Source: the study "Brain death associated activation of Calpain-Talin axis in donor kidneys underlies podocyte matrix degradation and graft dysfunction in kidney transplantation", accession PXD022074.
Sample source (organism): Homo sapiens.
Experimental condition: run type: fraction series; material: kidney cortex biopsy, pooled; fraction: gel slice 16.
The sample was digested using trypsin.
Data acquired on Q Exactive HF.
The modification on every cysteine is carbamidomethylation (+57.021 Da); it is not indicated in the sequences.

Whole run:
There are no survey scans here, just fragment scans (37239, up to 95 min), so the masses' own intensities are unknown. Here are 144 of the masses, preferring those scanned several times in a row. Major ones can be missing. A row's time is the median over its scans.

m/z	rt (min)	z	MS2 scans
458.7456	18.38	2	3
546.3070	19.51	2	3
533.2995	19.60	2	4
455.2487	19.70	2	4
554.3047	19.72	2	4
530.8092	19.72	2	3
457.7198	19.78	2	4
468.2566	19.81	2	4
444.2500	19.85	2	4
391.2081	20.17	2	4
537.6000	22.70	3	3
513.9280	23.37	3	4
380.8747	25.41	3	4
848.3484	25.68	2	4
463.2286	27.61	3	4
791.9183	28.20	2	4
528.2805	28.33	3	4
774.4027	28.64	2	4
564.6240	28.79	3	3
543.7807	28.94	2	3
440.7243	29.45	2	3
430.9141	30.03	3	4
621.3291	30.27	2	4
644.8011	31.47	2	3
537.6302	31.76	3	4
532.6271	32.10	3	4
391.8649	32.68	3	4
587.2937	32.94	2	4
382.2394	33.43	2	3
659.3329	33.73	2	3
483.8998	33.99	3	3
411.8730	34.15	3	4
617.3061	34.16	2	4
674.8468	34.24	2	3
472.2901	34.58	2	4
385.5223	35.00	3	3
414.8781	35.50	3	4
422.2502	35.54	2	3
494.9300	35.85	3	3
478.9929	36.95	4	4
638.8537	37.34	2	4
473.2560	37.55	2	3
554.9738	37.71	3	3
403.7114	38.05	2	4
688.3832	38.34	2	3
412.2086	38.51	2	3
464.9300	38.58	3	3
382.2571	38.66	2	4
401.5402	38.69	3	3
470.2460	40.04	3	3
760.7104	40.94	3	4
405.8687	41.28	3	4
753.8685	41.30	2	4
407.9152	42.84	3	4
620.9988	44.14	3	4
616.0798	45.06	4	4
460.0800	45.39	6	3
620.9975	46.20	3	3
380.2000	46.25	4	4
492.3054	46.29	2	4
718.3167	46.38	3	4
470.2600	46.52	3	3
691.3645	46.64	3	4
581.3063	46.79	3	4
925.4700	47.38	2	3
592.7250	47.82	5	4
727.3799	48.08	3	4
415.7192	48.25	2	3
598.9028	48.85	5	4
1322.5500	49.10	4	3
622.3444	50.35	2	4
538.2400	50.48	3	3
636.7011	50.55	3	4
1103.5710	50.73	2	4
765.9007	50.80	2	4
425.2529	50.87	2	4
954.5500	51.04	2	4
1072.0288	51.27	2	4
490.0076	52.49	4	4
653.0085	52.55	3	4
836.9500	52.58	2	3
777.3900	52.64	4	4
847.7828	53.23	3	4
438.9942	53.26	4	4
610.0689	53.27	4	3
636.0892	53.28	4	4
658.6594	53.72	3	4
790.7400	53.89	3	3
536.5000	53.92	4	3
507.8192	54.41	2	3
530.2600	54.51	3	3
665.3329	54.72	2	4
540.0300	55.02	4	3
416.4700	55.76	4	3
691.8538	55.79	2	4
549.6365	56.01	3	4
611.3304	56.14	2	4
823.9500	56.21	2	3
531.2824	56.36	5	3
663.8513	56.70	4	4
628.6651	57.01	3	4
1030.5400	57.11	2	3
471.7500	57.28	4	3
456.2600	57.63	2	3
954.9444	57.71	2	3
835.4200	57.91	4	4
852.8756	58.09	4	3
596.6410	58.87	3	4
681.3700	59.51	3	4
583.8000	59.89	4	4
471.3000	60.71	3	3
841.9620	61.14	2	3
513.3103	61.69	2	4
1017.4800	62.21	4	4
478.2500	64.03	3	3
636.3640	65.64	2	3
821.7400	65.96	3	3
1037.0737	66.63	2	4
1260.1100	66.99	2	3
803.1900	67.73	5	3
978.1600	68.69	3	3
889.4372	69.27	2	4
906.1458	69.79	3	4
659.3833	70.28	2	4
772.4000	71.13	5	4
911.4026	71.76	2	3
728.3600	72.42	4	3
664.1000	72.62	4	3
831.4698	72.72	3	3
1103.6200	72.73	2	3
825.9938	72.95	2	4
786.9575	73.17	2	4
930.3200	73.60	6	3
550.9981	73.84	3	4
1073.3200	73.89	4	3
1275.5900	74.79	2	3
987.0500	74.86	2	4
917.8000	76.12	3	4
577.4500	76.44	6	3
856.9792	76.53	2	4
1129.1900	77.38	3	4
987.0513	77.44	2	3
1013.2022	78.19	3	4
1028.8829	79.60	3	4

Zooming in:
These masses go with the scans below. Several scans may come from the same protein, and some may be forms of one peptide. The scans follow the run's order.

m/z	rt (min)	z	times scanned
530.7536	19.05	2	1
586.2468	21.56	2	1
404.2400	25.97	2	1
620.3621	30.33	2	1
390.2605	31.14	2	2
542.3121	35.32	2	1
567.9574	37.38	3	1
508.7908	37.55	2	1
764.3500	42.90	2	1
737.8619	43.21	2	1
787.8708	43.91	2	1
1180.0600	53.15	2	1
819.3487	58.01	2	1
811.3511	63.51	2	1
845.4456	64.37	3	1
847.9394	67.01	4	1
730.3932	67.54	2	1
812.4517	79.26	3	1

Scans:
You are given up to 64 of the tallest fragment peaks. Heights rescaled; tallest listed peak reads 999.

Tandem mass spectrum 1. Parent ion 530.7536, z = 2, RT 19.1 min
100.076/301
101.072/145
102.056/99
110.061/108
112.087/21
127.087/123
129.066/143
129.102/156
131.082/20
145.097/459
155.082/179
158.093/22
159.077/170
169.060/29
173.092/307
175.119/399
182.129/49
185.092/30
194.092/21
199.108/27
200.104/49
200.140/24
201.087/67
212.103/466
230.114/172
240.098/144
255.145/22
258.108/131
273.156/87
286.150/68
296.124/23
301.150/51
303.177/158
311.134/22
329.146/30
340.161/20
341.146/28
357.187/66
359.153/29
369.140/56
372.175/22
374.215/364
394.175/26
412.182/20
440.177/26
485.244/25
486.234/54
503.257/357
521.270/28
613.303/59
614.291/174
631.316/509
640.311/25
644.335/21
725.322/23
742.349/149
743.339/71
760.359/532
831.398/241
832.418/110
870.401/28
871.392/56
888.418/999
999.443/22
Proposed sequence: ATGAEQEAQR, 0.99
Matched peaks: y1 175.119, y2 303.177, y3 374.215, y4 503.257, y5 631.316, y6 760.359, y7 831.398, y8 888.418, b2 173.092, b3 230.114, b4 301.150, y1-NH3 158.093, y2-NH3 286.150, y3-NH3 357.187, y4-H2O 485.244, y4-NH3 486.234, y5-H2O 613.303, y5-NH3 614.291, y6-H2O 742.349, y6-NH3 743.339, y8-H2O 870.401, y8-NH3 871.392, b2-H2O 155.082, b3-H2O 212.103, b5-H2O 412.182, a2 145.097, a4 273.156, internal GA 129.066, internal TG-CO 131.082, internal TG 159.077, internal AQ 200.104, internal AE 201.087, internal EQ-H2O 240.098, internal EQ 258.108, internal AEQ-H2O 311.134, internal AEQ 329.146, internal TGAE 359.153, imm. Q 101.072, imm. E 102.056, imm. R-NH3 112.087

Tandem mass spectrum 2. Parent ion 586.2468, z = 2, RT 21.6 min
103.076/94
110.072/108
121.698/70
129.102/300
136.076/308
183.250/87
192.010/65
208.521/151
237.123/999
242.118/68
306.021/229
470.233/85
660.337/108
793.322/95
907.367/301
Proposed sequence: TYNCYHEGK, 0.90
Matched peaks: y4 470.233, y6 793.322, y7 907.367, y1-H2O 129.102, a2 237.123, imm. H 110.072, imm. Y 136.076

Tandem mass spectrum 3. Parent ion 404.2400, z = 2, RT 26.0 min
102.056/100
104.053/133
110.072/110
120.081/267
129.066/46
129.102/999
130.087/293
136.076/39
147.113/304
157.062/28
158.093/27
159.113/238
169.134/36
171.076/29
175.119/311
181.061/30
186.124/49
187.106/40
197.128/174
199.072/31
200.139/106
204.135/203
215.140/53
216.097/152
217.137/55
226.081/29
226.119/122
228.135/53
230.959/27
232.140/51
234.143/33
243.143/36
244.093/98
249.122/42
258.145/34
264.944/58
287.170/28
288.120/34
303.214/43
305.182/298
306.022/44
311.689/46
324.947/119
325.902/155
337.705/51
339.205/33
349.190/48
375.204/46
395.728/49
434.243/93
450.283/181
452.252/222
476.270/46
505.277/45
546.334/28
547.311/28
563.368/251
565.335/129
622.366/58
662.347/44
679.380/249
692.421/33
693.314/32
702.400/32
Proposed sequence: KNIFTGK, 0.99
Matched peaks: y1 147.113, y2 204.135, y3 305.182, y4 452.252, y5 565.335, y6 679.380, b2 243.143, y1-H2O 129.102, y1-NH3 130.087, y2-H2O 186.124, y2-NH3 187.106, y3-H2O 287.170, y4-H2O 434.243, y6-NH3 662.347, b2-NH3 226.119, b3-NH3 339.205, precursor-NH3(2+) 395.728, internal NIF 375.204, imm. F 120.081

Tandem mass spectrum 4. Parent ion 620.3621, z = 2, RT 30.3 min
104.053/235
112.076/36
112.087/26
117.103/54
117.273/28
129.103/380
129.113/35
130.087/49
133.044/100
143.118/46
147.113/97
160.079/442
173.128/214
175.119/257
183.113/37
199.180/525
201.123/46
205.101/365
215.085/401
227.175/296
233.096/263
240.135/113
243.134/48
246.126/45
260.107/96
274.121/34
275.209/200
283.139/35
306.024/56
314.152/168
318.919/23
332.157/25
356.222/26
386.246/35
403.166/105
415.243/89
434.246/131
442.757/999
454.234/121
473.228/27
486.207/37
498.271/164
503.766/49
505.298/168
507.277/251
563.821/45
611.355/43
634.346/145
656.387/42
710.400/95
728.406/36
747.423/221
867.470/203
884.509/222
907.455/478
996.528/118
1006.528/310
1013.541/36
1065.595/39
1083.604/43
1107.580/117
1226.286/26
Proposed sequence: LIEPNAAVTRR, 0.90
Matched peaks: y1 175.119, y8 884.509, y8(2+) 442.757, y9 1013.541, y9(2+) 507.277, y10(2+) 563.821, b2 227.175, b3 356.222, b10 1065.595, y3-NH3 415.243, y6-NH3 656.387, y8-NH3 867.470, y8-NH3(2+) 434.246, y9-NH3 996.528, y9-H2O(2+) 498.271, a2 199.180, precursor-H2O(2+) 611.355, internal PNA 283.139, imm. R-NH3 112.087, imm. R 129.113
Probably mixed in: MTVCLETEKK (2+, m/z 619.81): y1 147.113, b2 233.096, y2 275.209, y4 505.298, y5 634.346, y6 747.423, y7 907.455, y8 1006.528

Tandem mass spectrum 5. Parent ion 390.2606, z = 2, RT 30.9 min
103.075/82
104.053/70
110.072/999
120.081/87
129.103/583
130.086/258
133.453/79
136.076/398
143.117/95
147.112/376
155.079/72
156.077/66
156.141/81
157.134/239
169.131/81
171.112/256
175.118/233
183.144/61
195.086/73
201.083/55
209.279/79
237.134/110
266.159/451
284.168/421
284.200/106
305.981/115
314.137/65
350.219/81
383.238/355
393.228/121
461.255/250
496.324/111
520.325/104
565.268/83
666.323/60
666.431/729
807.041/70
Proposed sequence: IGLIVHK, 0.99
Matched peaks: y1 147.112, y2 284.168, y3 383.238, y4 496.324, y6 666.431, b2 171.112, b3 284.200, y1-H2O 129.103, y1-NH3 130.086, y2-H2O 266.159, a2 143.117, internal VH 237.134, internal IVH 350.219, imm. H 110.072

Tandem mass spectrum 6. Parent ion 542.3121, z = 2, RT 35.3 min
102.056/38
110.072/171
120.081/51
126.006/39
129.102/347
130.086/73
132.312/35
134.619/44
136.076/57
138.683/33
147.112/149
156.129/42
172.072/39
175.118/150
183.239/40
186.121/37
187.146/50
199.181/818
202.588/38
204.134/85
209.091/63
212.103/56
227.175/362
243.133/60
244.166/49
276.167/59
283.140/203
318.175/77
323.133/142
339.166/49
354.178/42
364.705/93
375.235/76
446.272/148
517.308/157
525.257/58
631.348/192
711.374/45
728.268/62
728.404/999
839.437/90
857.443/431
Relative to scan 4, this peptide measures about 156.10 Da lighter. Shared peaks include that scan's b2 and y1. Shifted by that mass, divided by the ion's charge: scan 4's y8 to 728.404 (y7 here), y8(2+) to 364.705 (y7(2+) here), y9 to 857.443 (y8 here).
Proposed sequence: LIEPNAAVTR, 0.99
Matched peaks: y1 175.118, y2 276.167, y3 375.235, y4 446.272, y5 517.308, y6 631.348, y7 728.404, y7(2+) 364.705, y8 857.443, b2 227.175, y7-NH3 711.374, y8-H2O 839.437, a2 199.181, internal PN 212.103, internal IE 243.133, internal PNA 283.140, internal PNAA 354.178, imm. E 102.056

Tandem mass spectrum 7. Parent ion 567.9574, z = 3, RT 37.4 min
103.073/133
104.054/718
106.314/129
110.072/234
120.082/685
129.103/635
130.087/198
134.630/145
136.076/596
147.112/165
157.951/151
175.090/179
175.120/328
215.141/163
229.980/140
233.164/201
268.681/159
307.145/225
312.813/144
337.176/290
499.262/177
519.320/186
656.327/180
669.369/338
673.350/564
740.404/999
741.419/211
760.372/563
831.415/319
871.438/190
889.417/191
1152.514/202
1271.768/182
Proposed sequence: ARSPSVAAMASPQLCR, 0.90
Matched peaks: y1 175.120, y5 673.350, y5(2+) 337.176, y6 760.372, y7 831.415, b5 499.262, b7 669.369, b8 740.404, b9 871.438, imm. M 104.054

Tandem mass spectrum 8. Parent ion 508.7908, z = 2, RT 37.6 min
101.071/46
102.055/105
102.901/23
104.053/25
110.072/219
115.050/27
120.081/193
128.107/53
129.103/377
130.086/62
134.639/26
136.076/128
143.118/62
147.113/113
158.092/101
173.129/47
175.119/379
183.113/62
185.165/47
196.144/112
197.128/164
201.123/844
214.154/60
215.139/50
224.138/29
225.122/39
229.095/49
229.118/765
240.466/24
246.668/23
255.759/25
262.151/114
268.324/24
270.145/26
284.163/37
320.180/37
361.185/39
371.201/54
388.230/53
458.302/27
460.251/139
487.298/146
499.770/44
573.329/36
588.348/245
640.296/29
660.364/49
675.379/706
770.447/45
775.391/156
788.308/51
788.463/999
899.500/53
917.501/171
Proposed sequence: VELSTVNVR, 0.99
Matched peaks: y1 175.119, y3 388.230, y4 487.298, y5 588.348, y6 675.379, y7 788.463, y8 917.501, b2 229.118, y1-NH3 158.092, y3-NH3 371.201, y7-H2O 770.447, y8-H2O 899.500, a2 201.123, imm. E 102.055

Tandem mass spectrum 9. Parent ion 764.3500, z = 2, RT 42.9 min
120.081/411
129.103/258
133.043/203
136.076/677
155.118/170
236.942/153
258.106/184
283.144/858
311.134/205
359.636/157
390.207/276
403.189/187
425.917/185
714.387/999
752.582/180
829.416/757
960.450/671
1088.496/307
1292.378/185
Proposed sequence: FYEQMN[Deamidated]GPVAGASR, 0.90
Matched peaks: y4 390.207, y8 714.387, y9 829.416, y10 960.450, y11 1088.496, b2 311.134, a2 283.144, internal EQ 258.106, imm. F 120.081, imm. Y 136.076

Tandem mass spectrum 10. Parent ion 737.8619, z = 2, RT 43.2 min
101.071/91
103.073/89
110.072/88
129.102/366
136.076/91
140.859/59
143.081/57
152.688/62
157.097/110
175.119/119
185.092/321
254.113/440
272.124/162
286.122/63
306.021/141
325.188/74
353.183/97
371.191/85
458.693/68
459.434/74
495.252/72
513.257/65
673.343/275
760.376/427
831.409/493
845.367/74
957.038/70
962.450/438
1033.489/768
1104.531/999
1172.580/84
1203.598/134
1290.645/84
Against scan 7, the neutral mass is about 227.14 Da lighter. The peaks in common include scan 7's y1, y5, y6 and y7. Moved by the same mass: that scan's b5 to 272.124 (b3 here), b8 to 513.257 (b6 here).
Proposed sequence: SPSVAAMASPQLCR, 0.99
Matched peaks: y1 175.119, y5 673.343, y6 760.376, y7 831.409, y8 962.450, y9 1033.489, y10 1104.531, y11 1203.598, y12 1290.645, b2 185.092, b3 272.124, b4 371.191, b6 513.257, b3-H2O 254.113, b4-H2O 353.183, b6-H2O 495.252, a2 157.097, internal AA 143.081, imm. Q 101.071

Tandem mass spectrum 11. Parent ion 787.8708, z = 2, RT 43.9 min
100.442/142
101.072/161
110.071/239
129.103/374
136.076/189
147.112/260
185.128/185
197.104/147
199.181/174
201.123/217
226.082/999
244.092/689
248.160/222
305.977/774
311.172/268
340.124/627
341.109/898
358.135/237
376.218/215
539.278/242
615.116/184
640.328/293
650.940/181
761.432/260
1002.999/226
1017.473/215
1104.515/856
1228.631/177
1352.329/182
Proposed sequence: QNDISTEFTYQTK, 0.99
Matched peaks: y1 147.112, y2 248.160, y3 376.218, y4 539.278, y5 640.328, y9 1104.515, b3 358.135, y1-H2O 129.103, b2-NH3 226.082, b3-H2O 340.124, b3-NH3 341.109, a1 101.072, internal IS 201.123, imm. Y 136.076

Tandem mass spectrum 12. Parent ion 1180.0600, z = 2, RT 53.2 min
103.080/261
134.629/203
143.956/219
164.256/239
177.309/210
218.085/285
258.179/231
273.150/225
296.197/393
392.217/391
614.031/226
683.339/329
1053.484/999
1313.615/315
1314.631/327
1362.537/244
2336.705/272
Proposed sequence: IVTVGSPAGDM[Oxidation]PYPCLGAYGTSK as its M+2 isotope, 0.60
Matched peaks: y4 392.217, y7 683.339, y10 1053.484, y12 1313.615, b3-H2O 296.197

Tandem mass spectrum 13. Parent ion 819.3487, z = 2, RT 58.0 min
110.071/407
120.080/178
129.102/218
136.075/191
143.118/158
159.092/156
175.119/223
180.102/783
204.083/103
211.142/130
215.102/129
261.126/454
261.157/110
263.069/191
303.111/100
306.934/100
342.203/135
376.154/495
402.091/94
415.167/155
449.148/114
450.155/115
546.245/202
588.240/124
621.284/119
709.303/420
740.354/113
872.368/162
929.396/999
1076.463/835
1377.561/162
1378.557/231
Proposed sequence: IM[Oxidation]DWFGYYGGPCR, 0.99
Matched peaks: y1 175.119, y5 546.245, y7 872.368, y9 1076.463, y11 1377.561, b2 261.126, b3 376.154, b5 709.303, internal M[Oxidation]D 263.069, internal M[Oxidation]DW 449.148, imm. F 120.080, imm. Y 136.075, imm. W 159.092, y11 M+1 1378.557

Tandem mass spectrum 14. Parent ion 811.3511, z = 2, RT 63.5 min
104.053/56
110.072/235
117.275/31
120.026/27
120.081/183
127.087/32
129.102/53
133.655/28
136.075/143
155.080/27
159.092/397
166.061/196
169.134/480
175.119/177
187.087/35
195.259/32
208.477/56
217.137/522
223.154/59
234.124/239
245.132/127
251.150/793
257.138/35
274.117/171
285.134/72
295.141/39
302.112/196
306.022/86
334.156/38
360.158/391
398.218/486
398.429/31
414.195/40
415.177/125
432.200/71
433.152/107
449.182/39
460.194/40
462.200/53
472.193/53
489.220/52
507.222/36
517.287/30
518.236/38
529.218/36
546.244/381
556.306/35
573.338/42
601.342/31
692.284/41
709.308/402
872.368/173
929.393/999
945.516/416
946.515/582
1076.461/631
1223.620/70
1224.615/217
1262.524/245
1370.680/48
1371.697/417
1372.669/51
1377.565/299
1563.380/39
Relative to scan 13, this peptide measures about 16.00 Da lighter. The peaks in common include scan 13's y1, y7 and y11. Shifted by that mass: scan 13's b2 to 245.132, b3 to 360.158.
Proposed sequence: IMDWFGYYGGPCR, 0.99
Matched peaks: y1 175.119, y3 432.200, y4 489.220, y6 709.308, y7 872.368, y8 929.393, y10 1262.524, y11 1377.565, b2 245.132, b3 360.158, b4 546.244, b8 1076.461, y3-NH3 415.177, y4-NH3 472.193, y5-NH3 529.218, y6-NH3 692.284, a2 217.137, internal GP-CO 127.087, internal GP 155.080, internal DW-CO 274.117, internal DW 302.112, internal WF 334.156, internal MDW 433.152, internal DWF 449.182, imm. M 104.053, imm. F 120.081, imm. Y 136.075, imm. W 159.092

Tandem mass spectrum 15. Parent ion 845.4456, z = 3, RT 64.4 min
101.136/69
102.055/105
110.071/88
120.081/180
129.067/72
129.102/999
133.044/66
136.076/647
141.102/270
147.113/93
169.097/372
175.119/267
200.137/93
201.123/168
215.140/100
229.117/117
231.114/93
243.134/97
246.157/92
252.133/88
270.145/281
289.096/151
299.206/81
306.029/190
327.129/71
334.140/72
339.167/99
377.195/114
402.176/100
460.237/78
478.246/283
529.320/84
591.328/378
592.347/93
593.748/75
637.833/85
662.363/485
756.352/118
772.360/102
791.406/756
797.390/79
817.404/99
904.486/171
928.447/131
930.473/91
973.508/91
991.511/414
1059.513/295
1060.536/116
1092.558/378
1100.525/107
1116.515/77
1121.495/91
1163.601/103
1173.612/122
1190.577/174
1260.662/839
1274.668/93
Proposed sequence: AKVMVCQLEITPATSLEALTMAR as its M+1 isotope, 0.99
Matched peaks: y1 175.119, y2 246.157, y3 377.195, y4 478.246, y5 591.328, y6 662.363, y7 791.406, y8 904.486, y9 991.511, y10 1092.558, y11 1163.601, y12 1260.662, b2 200.137, b3 299.206, b5 529.320, b7 817.404, b8 930.473, b9 1059.513, y4-H2O 460.237, y4-NH3(2+) 231.114, y9-H2O 973.508, b3-H2O(2+) 141.102, internal PA 169.097, internal SL 201.123, internal IT 215.140, internal LE 243.134, internal TPA-H2O 252.133, internal TPA 270.145, internal CQ 289.096, internal CQL 402.176, imm. E 102.055, imm. C(cam) 133.044

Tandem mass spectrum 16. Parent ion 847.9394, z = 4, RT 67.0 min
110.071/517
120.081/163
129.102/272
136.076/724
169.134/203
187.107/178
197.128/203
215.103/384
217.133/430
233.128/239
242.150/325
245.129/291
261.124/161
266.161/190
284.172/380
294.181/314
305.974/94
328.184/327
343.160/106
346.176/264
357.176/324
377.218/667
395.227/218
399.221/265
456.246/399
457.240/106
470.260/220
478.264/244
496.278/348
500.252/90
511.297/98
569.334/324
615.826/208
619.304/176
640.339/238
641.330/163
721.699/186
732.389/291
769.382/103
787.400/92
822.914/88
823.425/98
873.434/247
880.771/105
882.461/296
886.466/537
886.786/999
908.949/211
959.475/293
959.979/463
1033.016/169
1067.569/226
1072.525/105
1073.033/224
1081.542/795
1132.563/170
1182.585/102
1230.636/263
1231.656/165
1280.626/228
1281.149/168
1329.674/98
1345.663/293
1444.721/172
Proposed sequence: VDIAGIYPPVTTPFTATAEVDYGKLEENLHK, 0.99
Matched peaks: y2 284.172, y4 511.297, y5 640.339, y6 769.382, y7 882.461, y9 1067.569, y10 1230.636, y10(2+) 615.826, y11 1345.663, y12 1444.721, y13(2+) 787.400, y14(2+) 822.914, y15(2+) 873.434, y16(2+) 908.949, y17(2+) 959.475, y18(2+) 1033.016, y19(2+) 1081.542, y21(2+) 1182.585, y23(2+) 1280.626, y24(3+) 886.466, b2 215.103, b3 328.184, b4 399.221, b5 456.246, b6 569.334, b7 732.389, y1-H2O 129.102, y2-H2O 266.161, y19-H2O(2+) 1072.525, y19-NH3(2+) 1073.033, a2 187.107, internal PV-CO 169.134, internal PV 197.128, internal PF-CO 217.133, internal YP-CO 233.128, internal IAG 242.150, internal PF 245.129, internal YP 261.124, internal PPV 294.181, internal TPF 346.176, internal ENL 357.176, internal PPVT 395.227, internal YPPV 457.240, internal PPVTT 496.278, imm. H 110.071, imm. F 120.081, imm. Y 136.076, y17(2+) M+1 959.979

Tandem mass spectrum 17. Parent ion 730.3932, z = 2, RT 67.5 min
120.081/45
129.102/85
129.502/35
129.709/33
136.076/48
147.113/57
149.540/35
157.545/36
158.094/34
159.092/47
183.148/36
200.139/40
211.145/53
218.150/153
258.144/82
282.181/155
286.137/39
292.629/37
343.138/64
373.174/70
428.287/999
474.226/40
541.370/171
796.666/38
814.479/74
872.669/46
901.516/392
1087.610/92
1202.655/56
Proposed sequence: SGLDSVSSWLPLAK, 0.99
Matched peaks: y1 147.113, y2 218.150, y4 428.287, y5 541.370, y7 814.479, y8 901.516, y10 1087.610, y11 1202.655, b3 258.144, b4 373.174, y1-H2O 129.102, y2-H2O 200.139, internal LP-CO 183.148, internal LP 211.145, internal PLA 282.181, internal GLD 286.137, imm. W 159.092

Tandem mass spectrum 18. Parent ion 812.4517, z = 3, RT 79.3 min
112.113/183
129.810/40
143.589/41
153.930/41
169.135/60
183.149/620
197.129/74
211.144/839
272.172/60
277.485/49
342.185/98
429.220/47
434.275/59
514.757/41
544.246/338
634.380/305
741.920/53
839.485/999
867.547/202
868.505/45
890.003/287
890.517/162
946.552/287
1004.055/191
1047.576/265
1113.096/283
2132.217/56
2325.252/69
Proposed sequence: [Delta:H(2)C(2)]-LAMSDLTPVVDAITDALLAARPR, 0.40
Matched peaks: y2 272.172, y8 867.547, y8(2+) 434.275, y12(2+) 634.380, y16(2+) 839.485, y17(2+) 890.003, y18(2+) 946.552, y19(2+) 1004.055, y20(2+) 1047.576, y21(2+) 1113.096, b2 211.144, b3 342.185, b4 429.220, b5 544.246, a1 112.113, a2 183.149, internal PV-CO 169.135, internal PV 197.129

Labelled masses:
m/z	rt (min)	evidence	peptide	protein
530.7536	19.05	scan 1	ATGAEQEAQR	GIMAP4
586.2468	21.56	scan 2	TYNCYHEGK	RASSF4
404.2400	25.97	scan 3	KNIFTGK	MRPS31
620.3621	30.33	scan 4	LIEPNAAVTRR	HOGA1
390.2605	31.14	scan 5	IGLIVHK	HOGA1
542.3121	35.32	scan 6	LIEPNAAVTR	HOGA1
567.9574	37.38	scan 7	ARSPSVAAMASPQLCR	MPST
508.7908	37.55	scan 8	VELSTVNVR	MRPS31
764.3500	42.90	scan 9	FYEQMN[Deamidated]GPVAGASR	EEF1D
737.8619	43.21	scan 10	SPSVAAMASPQLCR	MPST
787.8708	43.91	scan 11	QNDISTEFTYQTK	RBKS
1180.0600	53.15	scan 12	IVTVGSPAGDM[Oxidation]PYPCLGAYGTSK as its M+2 isotope (uncertain)	HSD11B2, if the peptide is right
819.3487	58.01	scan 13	IM[Oxidation]DWFGYYGGPCR	HOGA1
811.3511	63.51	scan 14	IMDWFGYYGGPCR	HOGA1
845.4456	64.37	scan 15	AKVMVCQLEITPATSLEALTMAR as its M+1 isotope	RBKS
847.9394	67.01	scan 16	VDIAGIYPPVTTPFTATAEVDYGKLEENLHK	HOGA1
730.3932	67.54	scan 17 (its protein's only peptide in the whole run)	SGLDSVSSWLPLAK	AAGAB (rests on one peptide)
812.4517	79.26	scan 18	[Delta:H(2)C(2)]-LAMSDLTPVVDAITDALLAARPR (only a guess)	HSD11B2, if the peptide is right

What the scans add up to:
- Scans 3 and 8: 2 peptides of Small ribosomal subunit protein mS31 (MRPS31, Q92665). These scans cover residues 108-116 and 248-254 of its 395 residues.
- Scans 4, 5, 6, 13, 14 and 16: 5 peptides of 4-hydroxy-2-oxoglutarate aldolase, mitochondrial (HOGA1, Q86XE5). These scans cover residues 33-63, 205-211, 272-282 and 291-303 of its 327 residues.
- Scans 7 and 10: 2 peptides of Isoform 2 of 3-mercaptopyruvate sulfurtransferase (MPST, P25325-2). These scans cover residues 13-28 of its 317 residues.
- Scans 11 and 15: 2 peptides of Ribokinase (RBKS, Q9H477). These scans cover residues 90-102 and 146-168 of its 322 residues.